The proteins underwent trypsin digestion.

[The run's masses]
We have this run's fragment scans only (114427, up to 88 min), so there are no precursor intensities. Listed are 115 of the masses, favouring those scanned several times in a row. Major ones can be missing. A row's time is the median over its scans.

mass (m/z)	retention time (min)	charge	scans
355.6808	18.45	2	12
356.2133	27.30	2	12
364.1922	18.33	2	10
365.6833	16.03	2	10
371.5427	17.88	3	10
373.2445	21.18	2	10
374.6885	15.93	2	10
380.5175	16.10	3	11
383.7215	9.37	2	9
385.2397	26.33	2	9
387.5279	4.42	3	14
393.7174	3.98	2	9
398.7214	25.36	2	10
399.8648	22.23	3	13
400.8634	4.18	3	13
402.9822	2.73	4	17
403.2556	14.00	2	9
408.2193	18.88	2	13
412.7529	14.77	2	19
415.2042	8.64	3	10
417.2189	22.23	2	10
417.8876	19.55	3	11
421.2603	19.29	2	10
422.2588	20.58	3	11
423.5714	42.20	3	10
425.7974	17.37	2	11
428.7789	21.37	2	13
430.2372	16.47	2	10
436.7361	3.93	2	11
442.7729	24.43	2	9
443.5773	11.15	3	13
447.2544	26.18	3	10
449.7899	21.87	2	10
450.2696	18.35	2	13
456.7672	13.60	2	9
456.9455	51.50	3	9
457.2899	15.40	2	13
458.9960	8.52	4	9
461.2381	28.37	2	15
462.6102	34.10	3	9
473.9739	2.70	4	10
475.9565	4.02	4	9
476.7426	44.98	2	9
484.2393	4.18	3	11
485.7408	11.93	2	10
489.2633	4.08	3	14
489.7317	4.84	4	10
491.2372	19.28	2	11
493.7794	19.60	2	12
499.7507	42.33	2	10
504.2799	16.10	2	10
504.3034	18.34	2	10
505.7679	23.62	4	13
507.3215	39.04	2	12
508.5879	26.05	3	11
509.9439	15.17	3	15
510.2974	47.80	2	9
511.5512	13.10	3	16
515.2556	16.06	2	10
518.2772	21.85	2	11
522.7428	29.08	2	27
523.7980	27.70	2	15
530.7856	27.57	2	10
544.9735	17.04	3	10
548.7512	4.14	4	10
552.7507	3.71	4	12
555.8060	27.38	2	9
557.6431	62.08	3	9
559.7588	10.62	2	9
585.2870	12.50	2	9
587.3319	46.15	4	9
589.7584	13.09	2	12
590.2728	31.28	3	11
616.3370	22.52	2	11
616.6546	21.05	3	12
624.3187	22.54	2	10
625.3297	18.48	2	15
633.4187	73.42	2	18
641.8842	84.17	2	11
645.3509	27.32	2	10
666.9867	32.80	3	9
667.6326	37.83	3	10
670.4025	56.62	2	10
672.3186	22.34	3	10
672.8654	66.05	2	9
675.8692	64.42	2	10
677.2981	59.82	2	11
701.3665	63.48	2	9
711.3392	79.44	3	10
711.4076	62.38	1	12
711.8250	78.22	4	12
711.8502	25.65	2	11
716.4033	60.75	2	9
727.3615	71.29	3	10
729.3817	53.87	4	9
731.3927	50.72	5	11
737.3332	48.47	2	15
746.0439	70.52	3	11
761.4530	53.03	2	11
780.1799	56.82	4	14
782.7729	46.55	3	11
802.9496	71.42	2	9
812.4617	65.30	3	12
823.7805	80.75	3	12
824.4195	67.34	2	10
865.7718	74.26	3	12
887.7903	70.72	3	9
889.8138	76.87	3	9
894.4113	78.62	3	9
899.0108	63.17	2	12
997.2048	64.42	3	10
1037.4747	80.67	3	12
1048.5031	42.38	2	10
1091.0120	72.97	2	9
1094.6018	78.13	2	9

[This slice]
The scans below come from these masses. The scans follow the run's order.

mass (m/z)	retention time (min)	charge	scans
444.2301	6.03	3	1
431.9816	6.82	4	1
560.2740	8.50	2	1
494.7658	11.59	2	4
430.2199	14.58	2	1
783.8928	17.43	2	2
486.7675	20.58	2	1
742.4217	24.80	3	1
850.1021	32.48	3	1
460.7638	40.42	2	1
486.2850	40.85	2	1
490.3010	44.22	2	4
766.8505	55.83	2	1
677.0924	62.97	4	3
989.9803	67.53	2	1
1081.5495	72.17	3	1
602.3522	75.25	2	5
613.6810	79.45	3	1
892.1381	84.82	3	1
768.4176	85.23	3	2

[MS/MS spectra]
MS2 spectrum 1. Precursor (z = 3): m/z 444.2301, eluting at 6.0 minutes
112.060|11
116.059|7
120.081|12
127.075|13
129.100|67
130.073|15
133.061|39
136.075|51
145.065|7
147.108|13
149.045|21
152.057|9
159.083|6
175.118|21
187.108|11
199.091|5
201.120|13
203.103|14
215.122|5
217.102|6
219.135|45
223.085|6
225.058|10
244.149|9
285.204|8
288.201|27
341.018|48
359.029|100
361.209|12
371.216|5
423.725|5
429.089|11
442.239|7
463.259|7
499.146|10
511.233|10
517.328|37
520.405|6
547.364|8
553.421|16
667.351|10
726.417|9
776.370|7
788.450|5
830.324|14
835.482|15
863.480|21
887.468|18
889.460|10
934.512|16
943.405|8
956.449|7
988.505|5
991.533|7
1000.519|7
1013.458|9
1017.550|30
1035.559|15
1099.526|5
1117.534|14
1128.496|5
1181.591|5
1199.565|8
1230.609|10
Possible peptides:
- KLEVQQHATYN | 0.99
Peaks accounted for: 133.061 -> y1 +N, 726.417 -> b6, 863.480 -> b7 +H, 934.512 -> b8 +A, 1035.559 -> b9 +T, 423.725 -> b7-NH3^2, 1017.550 -> b9-H2O, 1181.591 -> b10-NH3, 835.482 -> a7, 136.075 -> immonium Y

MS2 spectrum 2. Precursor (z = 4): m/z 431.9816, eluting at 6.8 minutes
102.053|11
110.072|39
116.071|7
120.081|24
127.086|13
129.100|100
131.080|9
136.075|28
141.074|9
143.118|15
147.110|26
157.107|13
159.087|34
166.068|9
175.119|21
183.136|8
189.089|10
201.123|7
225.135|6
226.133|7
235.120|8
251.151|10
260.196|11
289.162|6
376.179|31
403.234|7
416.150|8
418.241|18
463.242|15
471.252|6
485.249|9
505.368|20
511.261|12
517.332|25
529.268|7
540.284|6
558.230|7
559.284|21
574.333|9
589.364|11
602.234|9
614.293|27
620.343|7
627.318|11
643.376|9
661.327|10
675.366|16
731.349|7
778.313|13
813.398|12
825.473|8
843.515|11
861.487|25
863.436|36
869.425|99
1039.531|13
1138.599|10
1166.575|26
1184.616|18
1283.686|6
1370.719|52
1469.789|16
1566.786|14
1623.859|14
Possible peptides:
- TGPVSVKDKWSHVER | 0.99
Peaks accounted for: 175.119 -> y1 +R, 403.234 -> y3 +VE, 540.284 -> y4 +H, 627.318 -> y5 +S, 813.398 -> y6 +W, 471.252 -> y7^2 +K, 1184.616 -> y9 +KD, 1283.686 -> y10 +V, 1370.719 -> y11 +S, 1469.789 -> y12 +V, 1623.859 -> y14 +GP, 157.107 -> y1-H2O, 131.080 -> a2, 102.053 -> immonium E, 110.072 -> immonium H

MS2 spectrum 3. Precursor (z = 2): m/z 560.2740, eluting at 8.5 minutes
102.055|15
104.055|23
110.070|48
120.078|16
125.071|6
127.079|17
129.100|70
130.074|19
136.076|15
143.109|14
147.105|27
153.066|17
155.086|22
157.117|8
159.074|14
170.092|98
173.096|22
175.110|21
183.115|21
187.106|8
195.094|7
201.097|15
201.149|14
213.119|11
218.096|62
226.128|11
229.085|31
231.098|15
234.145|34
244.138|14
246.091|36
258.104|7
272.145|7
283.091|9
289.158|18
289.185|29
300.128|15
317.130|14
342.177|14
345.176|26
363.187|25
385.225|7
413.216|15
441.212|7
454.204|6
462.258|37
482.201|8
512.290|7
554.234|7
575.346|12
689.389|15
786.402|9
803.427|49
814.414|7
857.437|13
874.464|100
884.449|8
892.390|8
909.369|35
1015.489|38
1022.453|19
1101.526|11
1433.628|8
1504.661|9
Possible peptides:
- NMANNIVESK | 0.90
Peaks accounted for: 234.145 -> y2 +SK, 363.187 -> y3 +E, 462.258 -> y4 +V, 575.346 -> y5 +I, 689.389 -> y6 +N, 803.427 -> y7 +N, 874.464 -> y8 +A, 246.091 -> b2 +NM, 317.130 -> b3 +A, 345.176 -> y3-H2O, 786.402 -> y7-NH3, 857.437 -> y8-NH3, 218.096 -> a2, 342.177 -> internal-NNI, 413.216 -> internal-ANNI, 102.055 -> immonium E, 104.055 -> immonium M

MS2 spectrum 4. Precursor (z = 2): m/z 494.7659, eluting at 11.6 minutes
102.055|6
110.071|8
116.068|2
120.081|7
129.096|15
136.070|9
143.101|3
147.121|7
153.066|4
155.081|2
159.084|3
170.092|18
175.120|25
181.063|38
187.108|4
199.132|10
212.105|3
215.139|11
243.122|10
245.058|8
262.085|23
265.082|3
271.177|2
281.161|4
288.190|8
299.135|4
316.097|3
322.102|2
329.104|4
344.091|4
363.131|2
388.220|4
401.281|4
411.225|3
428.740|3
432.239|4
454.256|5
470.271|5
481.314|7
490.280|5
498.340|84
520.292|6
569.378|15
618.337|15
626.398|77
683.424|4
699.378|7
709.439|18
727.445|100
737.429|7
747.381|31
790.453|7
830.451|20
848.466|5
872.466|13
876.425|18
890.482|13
Possible peptides:
- NM[+15.9949]TGAPLLR | 0.99
Peaks accounted for: 175.120 -> y1 +R, 498.340 -> y4 +PLL, 569.378 -> y5 +A, 626.398 -> y6 +G, 727.445 -> y7 +T, 262.085 -> b2 +NM[+15.9949], 363.131 -> b3 +T, 271.177 -> y2-NH3, 481.314 -> y4-NH3, 709.439 -> y7-H2O, 428.740 -> y8-H2O^2, 245.058 -> b2-NH3, 299.135 -> b3-CH4SO
Likely interfering peptide: IEEGAAMIR (2+), giving 490.280 -> y4, 618.337 -> y6, 747.381 -> y7, 876.425 -> y8

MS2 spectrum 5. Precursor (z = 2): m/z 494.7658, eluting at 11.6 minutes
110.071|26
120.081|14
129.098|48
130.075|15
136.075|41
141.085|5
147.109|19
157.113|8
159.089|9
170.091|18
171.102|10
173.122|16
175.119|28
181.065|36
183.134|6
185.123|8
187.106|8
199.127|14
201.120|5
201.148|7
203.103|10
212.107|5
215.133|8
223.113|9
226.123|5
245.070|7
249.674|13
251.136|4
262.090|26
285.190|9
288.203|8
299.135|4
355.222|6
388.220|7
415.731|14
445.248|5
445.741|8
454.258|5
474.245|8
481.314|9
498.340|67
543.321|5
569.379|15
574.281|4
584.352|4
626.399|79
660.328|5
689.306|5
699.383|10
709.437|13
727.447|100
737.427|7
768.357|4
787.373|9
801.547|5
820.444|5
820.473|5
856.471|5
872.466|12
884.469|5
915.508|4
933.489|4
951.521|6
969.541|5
The same precursor as scan 4 and at about the same time. The peaks in common include that scan's b2, y1, y4, y5, y6 and y7.
Possible peptides:
- NM[+15.9949]TGAPLLR | 0.99
Peaks accounted for: 175.119 -> y1 +R, 288.203 -> y2 +L, 498.340 -> y4 +PL, 249.674 -> y4^2, 569.379 -> y5 +A, 285.190 -> y5^2, 626.399 -> y6 +G, 727.447 -> y7 +T, 262.090 -> b2 +NM[+15.9949], 481.314 -> y4-NH3, 709.437 -> y7-H2O, 355.222 -> y7-H2O^2, 856.471 -> y8-H2O, 299.135 -> b3-CH4SO

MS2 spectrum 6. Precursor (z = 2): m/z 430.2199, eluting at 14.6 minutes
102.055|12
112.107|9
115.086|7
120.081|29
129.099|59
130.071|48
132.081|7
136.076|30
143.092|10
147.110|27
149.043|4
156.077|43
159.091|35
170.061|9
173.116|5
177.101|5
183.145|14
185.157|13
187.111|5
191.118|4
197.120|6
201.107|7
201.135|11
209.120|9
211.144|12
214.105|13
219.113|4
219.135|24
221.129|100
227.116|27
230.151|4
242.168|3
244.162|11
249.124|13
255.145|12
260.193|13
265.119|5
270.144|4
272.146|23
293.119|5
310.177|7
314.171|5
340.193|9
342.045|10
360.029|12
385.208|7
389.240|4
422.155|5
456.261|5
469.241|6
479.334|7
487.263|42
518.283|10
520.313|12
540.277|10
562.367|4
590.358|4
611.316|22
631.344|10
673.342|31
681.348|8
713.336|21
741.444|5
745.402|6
Possible peptides:
- TFAAEIAH | 0.99
Peaks accounted for: 156.077 -> y1 +H, 227.116 -> y2 +A, 340.193 -> y3 +I, 469.241 -> y4 +E, 540.277 -> y5 +A, 611.316 -> y6 +A, 249.124 -> b2 +TF, 221.129 -> a2, 314.171 -> internal-AEI, 385.208 -> internal-AAEI, 102.055 -> immonium E, 120.081 -> immonium F

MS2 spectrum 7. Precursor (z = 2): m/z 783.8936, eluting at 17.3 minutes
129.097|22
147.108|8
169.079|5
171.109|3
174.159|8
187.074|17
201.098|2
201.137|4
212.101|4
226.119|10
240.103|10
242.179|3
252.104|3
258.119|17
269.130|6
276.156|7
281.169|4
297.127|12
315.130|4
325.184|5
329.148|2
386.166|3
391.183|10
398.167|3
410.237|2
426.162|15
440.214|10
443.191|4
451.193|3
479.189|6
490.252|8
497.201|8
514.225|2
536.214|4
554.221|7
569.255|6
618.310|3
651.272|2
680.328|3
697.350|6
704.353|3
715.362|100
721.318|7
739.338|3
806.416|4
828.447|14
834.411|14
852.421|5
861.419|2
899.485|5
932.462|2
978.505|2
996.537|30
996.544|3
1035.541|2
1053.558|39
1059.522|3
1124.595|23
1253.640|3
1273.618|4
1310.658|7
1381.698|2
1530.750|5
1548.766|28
Possible peptides:
- QGAGEAGPALPQVDEK | 0.99
Peaks accounted for: 276.156 -> y2 +EK, 391.183 -> y3 +D, 490.252 -> y4 +V, 618.310 -> y5 +Q, 715.362 -> y6 +P, 828.447 -> y7 +L, 899.485 -> y8 +A, 996.537 -> y9 +P, 1053.558 -> y10 +G, 1124.595 -> y11 +A, 1253.640 -> y12 +E, 1310.658 -> y13 +G, 1381.698 -> y14 +A, 443.191 -> b5, 514.225 -> b6 +A, 739.338 -> b9 +GPA, 852.421 -> b10 +L, 697.350 -> y6-H2O, 1035.541 -> y10-H2O, 426.162 -> b5-NH3, 497.201 -> b6-NH3, 554.221 -> b7-NH3, 651.272 -> b8-NH3, 834.411 -> b10-H2O, 1059.522 -> b12-H2O, 1273.618 -> b14-H2O, 187.074 -> internal-GE, 226.119 -> internal-PQ, 315.130 -> internal-GAGE, 329.148 -> internal-AGEA, 410.237 -> internal-ALPQ, 440.214 -> internal-PQVD, 569.255 -> internal-PQVDE

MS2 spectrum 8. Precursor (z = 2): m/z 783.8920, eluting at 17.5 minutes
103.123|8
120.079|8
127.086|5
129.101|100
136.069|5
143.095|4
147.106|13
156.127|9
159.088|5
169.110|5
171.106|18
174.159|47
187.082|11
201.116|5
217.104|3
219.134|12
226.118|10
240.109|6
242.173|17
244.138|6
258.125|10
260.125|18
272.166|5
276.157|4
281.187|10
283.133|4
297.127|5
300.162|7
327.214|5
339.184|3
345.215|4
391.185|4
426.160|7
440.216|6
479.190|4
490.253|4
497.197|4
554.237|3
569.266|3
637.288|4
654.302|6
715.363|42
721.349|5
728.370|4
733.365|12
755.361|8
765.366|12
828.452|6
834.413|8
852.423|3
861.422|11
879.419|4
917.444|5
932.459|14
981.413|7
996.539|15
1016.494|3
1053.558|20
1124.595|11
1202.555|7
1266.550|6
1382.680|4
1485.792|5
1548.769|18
The same precursor as scan 7 and at about the same time. Shared peaks include that scan's y2, y3, y4, y6, y7, y9, y10 and y11.
Possible peptides:
- QGAGEAGPALPQVDEK | 0.99
Peaks accounted for: 276.157 -> y2 +EK, 391.185 -> y3 +D, 490.253 -> y4 +V, 715.363 -> y6 +PQ, 828.452 -> y7 +L, 996.539 -> y9 +PA, 1053.558 -> y10 +G, 1124.595 -> y11 +A, 852.423 -> b10, 129.101 -> y1-H2O, 426.160 -> b5-NH3, 497.197 -> b6-NH3, 834.413 -> b10-H2O, 932.459 -> b11-NH3, 226.118 -> internal-AGP, 440.216 -> internal-PQVD

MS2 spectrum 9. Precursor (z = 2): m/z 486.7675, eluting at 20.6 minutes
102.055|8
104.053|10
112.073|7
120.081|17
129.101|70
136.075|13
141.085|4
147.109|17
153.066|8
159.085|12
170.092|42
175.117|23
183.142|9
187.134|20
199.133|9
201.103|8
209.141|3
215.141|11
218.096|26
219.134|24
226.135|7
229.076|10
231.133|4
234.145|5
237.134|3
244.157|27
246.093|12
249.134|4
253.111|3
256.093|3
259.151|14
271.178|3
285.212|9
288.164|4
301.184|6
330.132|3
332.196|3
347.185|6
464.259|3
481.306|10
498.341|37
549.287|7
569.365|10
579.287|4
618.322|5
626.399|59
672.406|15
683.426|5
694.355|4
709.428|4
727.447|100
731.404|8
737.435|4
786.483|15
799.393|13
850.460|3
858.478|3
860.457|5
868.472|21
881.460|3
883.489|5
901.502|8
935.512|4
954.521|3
Relative to scan 5, the neutral mass is about 16.00 Da lighter. Recurring here: scan 5's y1, y4, y6 and y7. Moved by the same mass: scan 5's b2 to 246.093.
Possible peptides:
- NMTGAPLLR | 0.98
Peaks accounted for: 175.117 -> y1 +R, 498.341 -> y4 +PLL, 626.399 -> y6 +GA, 727.447 -> y7 +T, 858.478 -> y8 +M, 246.093 -> b2 +NM, 271.178 -> y2-NH3, 481.306 -> y4-NH3, 709.428 -> y7-H2O, 218.096 -> a2, 104.053 -> immonium M

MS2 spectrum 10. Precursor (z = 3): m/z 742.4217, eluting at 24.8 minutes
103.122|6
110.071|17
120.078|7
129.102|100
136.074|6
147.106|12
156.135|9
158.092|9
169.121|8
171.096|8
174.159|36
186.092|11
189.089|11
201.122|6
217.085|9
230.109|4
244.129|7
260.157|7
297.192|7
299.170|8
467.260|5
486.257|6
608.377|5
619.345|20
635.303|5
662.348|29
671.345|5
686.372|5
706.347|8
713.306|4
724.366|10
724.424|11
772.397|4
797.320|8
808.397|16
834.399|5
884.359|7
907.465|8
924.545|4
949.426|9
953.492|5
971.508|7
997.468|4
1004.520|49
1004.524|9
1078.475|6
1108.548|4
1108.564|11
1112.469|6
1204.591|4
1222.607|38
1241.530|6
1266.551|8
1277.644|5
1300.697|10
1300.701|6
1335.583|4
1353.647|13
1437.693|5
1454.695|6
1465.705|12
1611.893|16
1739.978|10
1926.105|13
Possible peptides:
- NAISVKPTLPAKPVGSAMISSR with an M+1 precursor | 0.90
Peaks accounted for: 808.397 -> y8, 907.465 -> y9 +V, 1004.520 -> y10 +P, 1300.701 -> y13 +PAK, 1611.893 -> y16 +PTL, 1739.978 -> y17 +K, 1926.105 -> y19 +SV, 299.170 -> b3 +NAI, 924.545 -> b9, 467.260 -> b5-H2O, 158.092 -> a2

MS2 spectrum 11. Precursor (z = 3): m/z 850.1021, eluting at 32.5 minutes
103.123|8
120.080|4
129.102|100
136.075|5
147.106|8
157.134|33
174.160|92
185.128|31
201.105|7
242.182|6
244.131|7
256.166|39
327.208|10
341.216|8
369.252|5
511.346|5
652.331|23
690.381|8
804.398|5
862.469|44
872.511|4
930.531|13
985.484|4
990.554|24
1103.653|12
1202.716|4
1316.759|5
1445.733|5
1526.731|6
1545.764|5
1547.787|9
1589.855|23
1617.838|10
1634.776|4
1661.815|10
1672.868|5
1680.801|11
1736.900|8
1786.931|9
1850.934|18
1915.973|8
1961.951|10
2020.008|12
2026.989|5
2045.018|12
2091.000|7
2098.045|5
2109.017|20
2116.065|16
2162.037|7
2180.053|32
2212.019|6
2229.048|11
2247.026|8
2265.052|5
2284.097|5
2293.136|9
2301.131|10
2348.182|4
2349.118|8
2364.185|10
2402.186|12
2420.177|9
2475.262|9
Possible peptides:
- AIALAEENM[+15.9949]GSENVIKPLPASSYK | 0.99
Peaks accounted for: 652.331 -> y6, 862.469 -> y8 +PL, 990.554 -> y9 +K, 1103.653 -> y10 +I, 1202.716 -> y11 +V, 1316.759 -> y12 +N, 1589.855 -> y15 +GSE, 1736.900 -> y16 +M[+15.9949], 1850.934 -> y17 +N, 2109.017 -> y19 +EE, 2180.053 -> y20 +A, 2293.136 -> y21 +L, 2364.185 -> y22 +A, 185.128 -> b2 +AI, 256.166 -> b3 +A, 369.252 -> b4 +L, 2402.186 -> b23, 129.102 -> y1-H2O, 1786.931 -> y17-CH4SO, 1915.973 -> y18-CH4SO, 1961.951 -> y18-H2O, 2045.018 -> y19-CH4SO, 2091.000 -> y19-H2O, 2116.065 -> y20-CH4SO, 2162.037 -> y20-H2O, 157.134 -> a2, 136.075 -> immonium Y

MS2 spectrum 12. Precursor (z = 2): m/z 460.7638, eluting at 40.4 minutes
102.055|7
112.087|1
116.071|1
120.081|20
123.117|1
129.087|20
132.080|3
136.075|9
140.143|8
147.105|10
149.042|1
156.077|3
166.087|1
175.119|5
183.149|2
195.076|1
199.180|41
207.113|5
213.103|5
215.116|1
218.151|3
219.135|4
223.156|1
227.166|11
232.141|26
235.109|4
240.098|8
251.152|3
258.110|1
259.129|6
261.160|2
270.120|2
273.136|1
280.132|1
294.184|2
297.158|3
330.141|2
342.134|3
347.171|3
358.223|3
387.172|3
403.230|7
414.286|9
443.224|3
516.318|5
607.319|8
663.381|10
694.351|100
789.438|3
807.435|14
Possible peptides:
- IISFLDGR | 0.99
Peaks accounted for: 175.119 -> y1 +R, 232.141 -> y2 +G, 347.171 -> y3 +D, 607.319 -> y5 +FL, 694.351 -> y6 +S, 807.435 -> y7 +I, 215.116 -> y2-NH3, 330.141 -> y3-NH3, 443.224 -> y4-NH3, 199.180 -> a2, 207.113 -> internal-SF-CO, 235.109 -> internal-SF, 261.160 -> internal-FL, 112.087 -> immonium R-NH3, 120.081 -> immonium F

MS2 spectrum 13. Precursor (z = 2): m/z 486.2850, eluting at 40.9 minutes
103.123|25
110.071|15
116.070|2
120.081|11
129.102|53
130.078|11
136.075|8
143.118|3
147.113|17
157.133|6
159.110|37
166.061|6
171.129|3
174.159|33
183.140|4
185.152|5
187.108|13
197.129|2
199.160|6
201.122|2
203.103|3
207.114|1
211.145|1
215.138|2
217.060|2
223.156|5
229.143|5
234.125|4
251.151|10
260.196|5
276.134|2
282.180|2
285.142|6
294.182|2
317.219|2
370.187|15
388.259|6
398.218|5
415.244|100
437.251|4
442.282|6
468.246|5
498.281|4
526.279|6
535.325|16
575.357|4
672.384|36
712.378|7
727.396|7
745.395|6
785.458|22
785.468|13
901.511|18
Possible peptides:
- SVLHFAGLK | 0.95
Peaks accounted for: 147.113 -> y1 +K, 260.196 -> y2 +L, 317.219 -> y3 +G, 388.259 -> y4 +A, 535.325 -> y5 +F, 672.384 -> y6 +H, 785.468 -> y7 +L, 187.108 -> b2 +SV, 437.251 -> b4 +LH, 712.378 -> b7 +FAG, 129.102 -> y1-H2O, 282.180 -> b3-H2O, 159.110 -> a2, 276.134 -> internal-FAG, 398.218 -> internal-LHF, 110.071 -> immonium H, 120.081 -> immonium F

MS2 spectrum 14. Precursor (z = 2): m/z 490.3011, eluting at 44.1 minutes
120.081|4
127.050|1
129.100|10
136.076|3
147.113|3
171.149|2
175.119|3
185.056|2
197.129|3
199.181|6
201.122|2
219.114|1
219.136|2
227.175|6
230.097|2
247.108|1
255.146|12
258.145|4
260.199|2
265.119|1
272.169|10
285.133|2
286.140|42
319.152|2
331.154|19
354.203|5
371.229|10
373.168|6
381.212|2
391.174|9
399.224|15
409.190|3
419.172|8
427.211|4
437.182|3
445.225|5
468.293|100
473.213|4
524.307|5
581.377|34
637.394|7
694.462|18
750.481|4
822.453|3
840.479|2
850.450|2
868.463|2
Possible peptides:
- GDLLIPVPR | 0.99
Peaks accounted for: 175.119 -> y1 +R, 272.169 -> y2 +P, 468.293 -> y4 +PV, 581.377 -> y5 +I, 694.462 -> y6 +L, 286.140 -> b3 +GDL, 399.224 -> b4 +L, 255.146 -> y2-NH3, 381.212 -> b4-H2O, 258.145 -> a3, 371.229 -> a4, 197.129 -> internal-PV, 199.181 -> internal-LL-CO, 227.175 -> internal-LL

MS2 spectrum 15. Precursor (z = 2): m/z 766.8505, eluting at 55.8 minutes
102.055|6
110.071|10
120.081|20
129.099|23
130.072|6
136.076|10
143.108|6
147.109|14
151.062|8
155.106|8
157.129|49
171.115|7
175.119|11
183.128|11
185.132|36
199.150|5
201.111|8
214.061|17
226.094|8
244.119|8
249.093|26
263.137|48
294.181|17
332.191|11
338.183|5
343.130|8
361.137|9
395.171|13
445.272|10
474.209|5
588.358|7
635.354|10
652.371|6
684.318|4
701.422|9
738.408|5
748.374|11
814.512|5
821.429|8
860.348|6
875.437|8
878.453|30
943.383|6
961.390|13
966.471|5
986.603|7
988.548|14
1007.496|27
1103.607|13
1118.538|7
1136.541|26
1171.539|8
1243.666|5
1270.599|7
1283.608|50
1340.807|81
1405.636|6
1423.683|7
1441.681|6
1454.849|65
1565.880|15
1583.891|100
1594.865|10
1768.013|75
Possible peptides:
- TM[+15.9949]FEEGWAEFIR with an M+1 precursor | 0.99
Peaks accounted for: 175.119 -> y1 +R, 635.354 -> y5, 821.429 -> y6 +W, 878.453 -> y7 +G, 1007.496 -> y8 +E, 1136.541 -> y9 +E, 1283.608 -> y10 +F, 249.093 -> b2 +TM[+15.9949], 1118.538 -> y9-H2O, 102.055 -> immonium E, 120.081 -> immonium F

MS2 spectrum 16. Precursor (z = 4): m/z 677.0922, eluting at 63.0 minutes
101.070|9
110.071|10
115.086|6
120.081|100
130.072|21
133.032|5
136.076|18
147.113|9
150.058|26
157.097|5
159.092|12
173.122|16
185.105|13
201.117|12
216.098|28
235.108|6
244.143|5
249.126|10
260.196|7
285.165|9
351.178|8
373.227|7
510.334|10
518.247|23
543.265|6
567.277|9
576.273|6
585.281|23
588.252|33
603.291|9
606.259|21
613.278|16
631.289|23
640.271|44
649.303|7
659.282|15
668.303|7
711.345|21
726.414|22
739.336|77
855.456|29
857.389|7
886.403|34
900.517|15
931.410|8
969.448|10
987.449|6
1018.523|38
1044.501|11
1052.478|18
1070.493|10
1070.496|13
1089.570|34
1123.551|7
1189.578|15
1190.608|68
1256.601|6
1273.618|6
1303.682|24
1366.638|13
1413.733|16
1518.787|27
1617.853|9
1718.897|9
Possible peptides:
- AAAHSSDVFTTVSQITAYESEHLLK | 0.99
Peaks accounted for: 147.113 -> y1 +K, 260.196 -> y2 +L, 510.334 -> y4 +HL, 726.414 -> y6 +SE, 855.456 -> y7 +E, 1018.523 -> y8 +Y, 1089.570 -> y9 +A, 1190.608 -> y10 +T, 1303.682 -> y11 +I, 1518.787 -> y13 +SQ, 1617.853 -> y14 +V, 1718.897 -> y15 +T, 351.178 -> b4, 640.271 -> b7 +SSD, 739.336 -> b8 +V, 886.403 -> b9 +F, 987.449 -> b10 +T, 1413.733 -> y12-H2O, 1273.618 -> y23-NH3^2, 969.448 -> b10-H2O, 1070.493 -> b11-H2O, 585.281 -> b12-H2O^2, 1256.601 -> b13-H2O, 115.086 -> a2, 711.345 -> a8, 216.098 -> internal-SQ, 235.108 -> internal-AY, 101.070 -> immonium Q, 110.071 -> immonium H, 120.081 -> immonium F, 136.076 -> immonium Y

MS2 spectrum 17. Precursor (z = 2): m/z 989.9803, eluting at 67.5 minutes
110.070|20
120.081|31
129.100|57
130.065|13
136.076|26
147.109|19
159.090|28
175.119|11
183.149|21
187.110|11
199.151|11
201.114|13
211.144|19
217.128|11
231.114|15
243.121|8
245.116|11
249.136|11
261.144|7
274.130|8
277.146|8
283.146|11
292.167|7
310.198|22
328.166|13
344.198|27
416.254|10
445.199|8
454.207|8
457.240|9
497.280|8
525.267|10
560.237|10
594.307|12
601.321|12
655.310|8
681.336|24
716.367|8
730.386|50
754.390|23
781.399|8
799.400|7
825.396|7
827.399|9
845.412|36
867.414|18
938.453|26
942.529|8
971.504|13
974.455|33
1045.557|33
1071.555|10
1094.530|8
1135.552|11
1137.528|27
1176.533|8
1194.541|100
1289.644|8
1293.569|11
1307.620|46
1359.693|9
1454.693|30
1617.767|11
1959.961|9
Possible peptides:
- FTLYFLGYEN[+0.9840]GQEGIAR | 0.99
Peaks accounted for: 175.119 -> y1 +R, 730.386 -> y7, 845.412 -> y8 +N[+0.9840], 974.455 -> y9 +E, 1137.528 -> y10 +Y, 1194.541 -> y11 +G, 1307.620 -> y12 +L, 1454.693 -> y13 +F, 1617.767 -> y14 +Y, 525.267 -> b4, 827.399 -> y8-H2O, 1176.533 -> y11-H2O, 231.114 -> b2-H2O, 344.198 -> b3-H2O, 497.280 -> a4, 120.081 -> immonium F, 136.076 -> immonium Y

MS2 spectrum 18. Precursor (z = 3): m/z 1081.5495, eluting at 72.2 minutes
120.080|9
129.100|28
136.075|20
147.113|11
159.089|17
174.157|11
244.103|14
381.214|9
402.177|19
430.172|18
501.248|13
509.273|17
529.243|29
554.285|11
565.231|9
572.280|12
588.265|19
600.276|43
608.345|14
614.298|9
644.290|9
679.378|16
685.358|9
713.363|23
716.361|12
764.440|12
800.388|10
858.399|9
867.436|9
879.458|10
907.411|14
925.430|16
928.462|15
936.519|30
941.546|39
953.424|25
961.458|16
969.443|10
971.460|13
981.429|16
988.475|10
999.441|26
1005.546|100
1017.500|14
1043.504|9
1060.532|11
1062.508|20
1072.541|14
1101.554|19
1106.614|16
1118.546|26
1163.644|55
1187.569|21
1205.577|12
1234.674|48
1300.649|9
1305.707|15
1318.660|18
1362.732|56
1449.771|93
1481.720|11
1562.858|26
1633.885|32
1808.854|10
Possible peptides:
- KVENEEEFLSLYQQAANEIPGSPIFIM[+15.9949]K with an M+2 precursor | 0.65
- KVENEEEFLSLYQQAANEIPGSP[+15.9949]IFIMK with an M+2 precursor | 0.15
- KVENEEEFLSLYQQAAN[+0.9840]EIPGSPIFIM[+15.9949]K with an M+1 precursor | 0.05
Fragments explained for the leading candidate: 147.113 -> y1 +K, 764.440 -> y6, 1005.546 -> y9 +PGS, 858.399 -> b7, 1118.546 -> b9 +FL, 1205.577 -> b10 +S, 1318.660 -> b11 +L, 1481.720 -> b12 +Y, 1808.854 -> b15 +QQA, 941.546 -> y9-CH4SO, 1187.569 -> b10-H2O, 1300.649 -> b11-H2O, 988.475 -> b17-H2O^2, 120.080 -> immonium F, 136.075 -> immonium Y

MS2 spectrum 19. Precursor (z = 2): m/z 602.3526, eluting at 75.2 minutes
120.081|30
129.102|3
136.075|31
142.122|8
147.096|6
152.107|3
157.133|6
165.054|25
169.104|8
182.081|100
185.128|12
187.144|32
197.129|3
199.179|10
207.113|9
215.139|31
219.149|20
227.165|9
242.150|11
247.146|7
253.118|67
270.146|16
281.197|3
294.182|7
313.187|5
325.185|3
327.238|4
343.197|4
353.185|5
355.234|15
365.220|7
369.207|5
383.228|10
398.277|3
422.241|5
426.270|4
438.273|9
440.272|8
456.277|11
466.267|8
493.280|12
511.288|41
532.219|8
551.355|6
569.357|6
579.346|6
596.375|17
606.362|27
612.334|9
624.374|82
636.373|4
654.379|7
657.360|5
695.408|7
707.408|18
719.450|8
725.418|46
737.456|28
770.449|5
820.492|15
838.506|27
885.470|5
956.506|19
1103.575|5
Possible peptides:
- ITPATLGALIAY | 0.99
Peaks accounted for: 182.081 -> y1 +Y, 253.118 -> y2 +A, 215.139 -> b2 +IT, 383.228 -> b4 +PA, 654.379 -> b7 +TLG, 725.418 -> b8 +A, 838.506 -> b9 +L, 197.129 -> b2-H2O, 294.182 -> b3-H2O, 365.220 -> b4-H2O, 466.267 -> b5-H2O, 579.346 -> b6-H2O, 636.373 -> b7-H2O, 707.408 -> b8-H2O, 820.492 -> b9-H2O, 187.144 -> a2, 355.234 -> a4, 157.133 -> internal-AL-CO, 185.128 -> internal-AL, 242.150 -> internal-LGA, 270.146 -> internal-TPA, 343.197 -> internal-ATLG, 511.288 -> internal-PATLGA, 136.075 -> immonium Y

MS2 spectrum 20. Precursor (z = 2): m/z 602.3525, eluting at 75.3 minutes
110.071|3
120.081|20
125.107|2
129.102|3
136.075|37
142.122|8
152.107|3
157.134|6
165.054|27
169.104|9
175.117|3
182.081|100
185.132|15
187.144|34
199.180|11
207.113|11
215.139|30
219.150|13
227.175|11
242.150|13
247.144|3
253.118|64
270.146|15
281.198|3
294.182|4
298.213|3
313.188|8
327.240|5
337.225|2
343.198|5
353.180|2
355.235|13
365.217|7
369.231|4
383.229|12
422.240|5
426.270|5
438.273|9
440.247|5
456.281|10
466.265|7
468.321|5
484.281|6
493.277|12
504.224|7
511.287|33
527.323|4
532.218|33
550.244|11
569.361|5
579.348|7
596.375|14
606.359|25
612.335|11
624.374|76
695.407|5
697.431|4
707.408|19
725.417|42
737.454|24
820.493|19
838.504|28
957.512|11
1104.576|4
Same precursor as scan 19 and at about the same time. The peaks in common include scan 19's b2, b4, b8, b9, y1 and y2.
Possible peptides:
- ITPATLGALIAY | 0.99
Peaks accounted for: 182.081 -> y1 +Y, 253.118 -> y2 +A, 215.139 -> b2 +IT, 383.229 -> b4 +PA, 484.281 -> b5 +T, 725.417 -> b8 +LGA, 838.504 -> b9 +L, 294.182 -> b3-H2O, 365.217 -> b4-H2O, 466.265 -> b5-H2O, 579.348 -> b6-H2O, 707.408 -> b8-H2O, 820.493 -> b9-H2O, 187.144 -> a2, 355.235 -> a4, 456.281 -> a5, 199.180 -> internal-LI-CO, 227.175 -> internal-LI, 242.150 -> internal-LGA, 270.146 -> internal-TPA, 298.213 -> internal-ALI, 343.198 -> internal-ATLG, 440.247 -> internal-PATLG, 511.287 -> internal-PATLGA, 136.075 -> immonium Y

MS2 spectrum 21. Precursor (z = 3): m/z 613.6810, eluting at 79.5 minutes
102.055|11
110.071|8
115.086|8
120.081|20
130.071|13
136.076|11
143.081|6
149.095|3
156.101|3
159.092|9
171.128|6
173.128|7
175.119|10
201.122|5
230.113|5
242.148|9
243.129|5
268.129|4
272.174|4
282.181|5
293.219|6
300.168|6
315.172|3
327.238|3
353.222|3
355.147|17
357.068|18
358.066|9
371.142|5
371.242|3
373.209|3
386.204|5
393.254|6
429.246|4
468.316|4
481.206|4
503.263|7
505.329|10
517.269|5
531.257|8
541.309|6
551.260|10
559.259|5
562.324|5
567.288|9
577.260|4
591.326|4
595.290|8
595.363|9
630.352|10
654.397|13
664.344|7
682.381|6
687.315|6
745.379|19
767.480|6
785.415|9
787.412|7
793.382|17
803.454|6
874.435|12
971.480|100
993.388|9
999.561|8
Possible peptides:
- LGALIWLVPEDINEVR with an M+2 precursor | 0.99
Peaks accounted for: 175.119 -> y1 +R, 517.269 -> y4 +NEV, 630.352 -> y5 +I, 745.379 -> y6 +D, 874.435 -> y7 +E, 971.480 -> y8 +P, 242.148 -> b3 +LGA, 468.316 -> b5 +LI, 654.397 -> b6 +W, 767.480 -> b7 +L, 386.204 -> y3-NH3, 102.055 -> immonium E, 159.092 -> immonium W

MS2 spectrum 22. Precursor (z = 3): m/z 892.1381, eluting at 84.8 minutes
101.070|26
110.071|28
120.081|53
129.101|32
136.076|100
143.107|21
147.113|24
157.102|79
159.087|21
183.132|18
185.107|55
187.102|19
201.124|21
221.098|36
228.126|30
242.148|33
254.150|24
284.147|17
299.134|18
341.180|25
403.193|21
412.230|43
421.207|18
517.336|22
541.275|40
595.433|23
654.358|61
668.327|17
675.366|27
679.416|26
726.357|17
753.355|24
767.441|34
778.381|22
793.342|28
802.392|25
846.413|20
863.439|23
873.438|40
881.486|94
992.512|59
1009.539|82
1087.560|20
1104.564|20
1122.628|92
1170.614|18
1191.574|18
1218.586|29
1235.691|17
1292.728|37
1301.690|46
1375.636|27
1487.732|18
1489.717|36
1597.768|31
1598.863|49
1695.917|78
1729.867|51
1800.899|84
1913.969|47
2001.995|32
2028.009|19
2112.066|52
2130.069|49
Possible peptides:
- YGISLLNNLDDYGILQNIIEAGHK with an M+1 precursor | 0.98
Peaks accounted for: 147.113 -> y1 +K, 412.230 -> y4 +AGH, 541.275 -> y5 +E, 654.358 -> y6 +I, 767.441 -> y7 +I, 881.486 -> y8 +N, 1009.539 -> y9 +Q, 1122.628 -> y10 +L, 1235.691 -> y11 +I, 1292.728 -> y12 +G, 1170.614 -> y21^2, 421.207 -> b4, 1218.586 -> b11, 129.101 -> y1-H2O, 992.512 -> y9-NH3, 403.193 -> b4-H2O, 101.070 -> immonium Q, 110.071 -> immonium H, 136.076 -> immonium Y

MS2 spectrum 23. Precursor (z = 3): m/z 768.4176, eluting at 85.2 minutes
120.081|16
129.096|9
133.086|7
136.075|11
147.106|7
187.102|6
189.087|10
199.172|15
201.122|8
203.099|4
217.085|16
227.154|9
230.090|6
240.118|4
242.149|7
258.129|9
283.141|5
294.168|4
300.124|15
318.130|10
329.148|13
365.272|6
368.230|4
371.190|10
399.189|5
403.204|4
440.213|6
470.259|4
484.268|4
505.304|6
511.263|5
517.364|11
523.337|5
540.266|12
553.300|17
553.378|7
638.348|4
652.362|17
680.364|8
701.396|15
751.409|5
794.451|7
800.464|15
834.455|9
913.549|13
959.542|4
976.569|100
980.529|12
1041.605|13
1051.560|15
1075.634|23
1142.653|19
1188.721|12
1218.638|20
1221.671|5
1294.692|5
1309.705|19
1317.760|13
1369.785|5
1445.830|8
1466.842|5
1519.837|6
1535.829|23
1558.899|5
Possible peptides:
- SETVNDVLQEIVPLLLHNNR | 0.99
Peaks accounted for: 403.204 -> y3 +NNR, 540.266 -> y4 +H, 976.569 -> y8, 1075.634 -> y9 +V, 1188.721 -> y10 +I, 1317.760 -> y11 +E, 1445.830 -> y12 +Q, 1558.899 -> y13 +L, 217.085 -> b2 +SE, 318.130 -> b3 +T, 959.542 -> y8-NH3, 300.124 -> b3-H2O, 399.189 -> b4-H2O, 189.087 -> a2, 329.148 -> internal-VND, 371.190 -> internal-LQE, 470.259 -> internal-VLQE

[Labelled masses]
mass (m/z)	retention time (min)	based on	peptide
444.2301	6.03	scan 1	KLEVQQHATYN
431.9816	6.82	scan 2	TGPVSVKDKWSHVER
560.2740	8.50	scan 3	NMANNIVESK
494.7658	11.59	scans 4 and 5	NM[+15.9949]TGAPLLR
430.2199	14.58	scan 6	TFAAEIAH
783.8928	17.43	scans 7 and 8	QGAGEAGPALPQVDEK
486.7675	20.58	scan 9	NMTGAPLLR
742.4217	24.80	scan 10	NAISVKPTLPAKPVGSAMISSR with an M+1 precursor
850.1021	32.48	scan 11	AIALAEENM[+15.9949]GSENVIKPLPASSYK
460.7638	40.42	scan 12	IISFLDGR
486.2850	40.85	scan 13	SVLHFAGLK
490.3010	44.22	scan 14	GDLLIPVPR
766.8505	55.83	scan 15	TM[+15.9949]FEEGWAEFIR with an M+1 precursor
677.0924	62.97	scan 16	AAAHSSDVFTTVSQITAYESEHLLK
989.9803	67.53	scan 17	FTLYFLGYEN[+0.9840]GQEGIAR
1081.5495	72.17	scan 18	KVENEEEFLSLYQQAANEIPGSPIFIM[+15.9949]K with an M+2 precursor (modification uncertain)
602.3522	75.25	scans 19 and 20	ITPATLGALIAY
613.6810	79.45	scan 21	LGALIWLVPEDINEVR with an M+2 precursor
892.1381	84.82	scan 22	YGISLLNNLDDYGILQNIIEAGHK with an M+1 precursor
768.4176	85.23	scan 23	SETVNDVLQEIVPLLLHNNR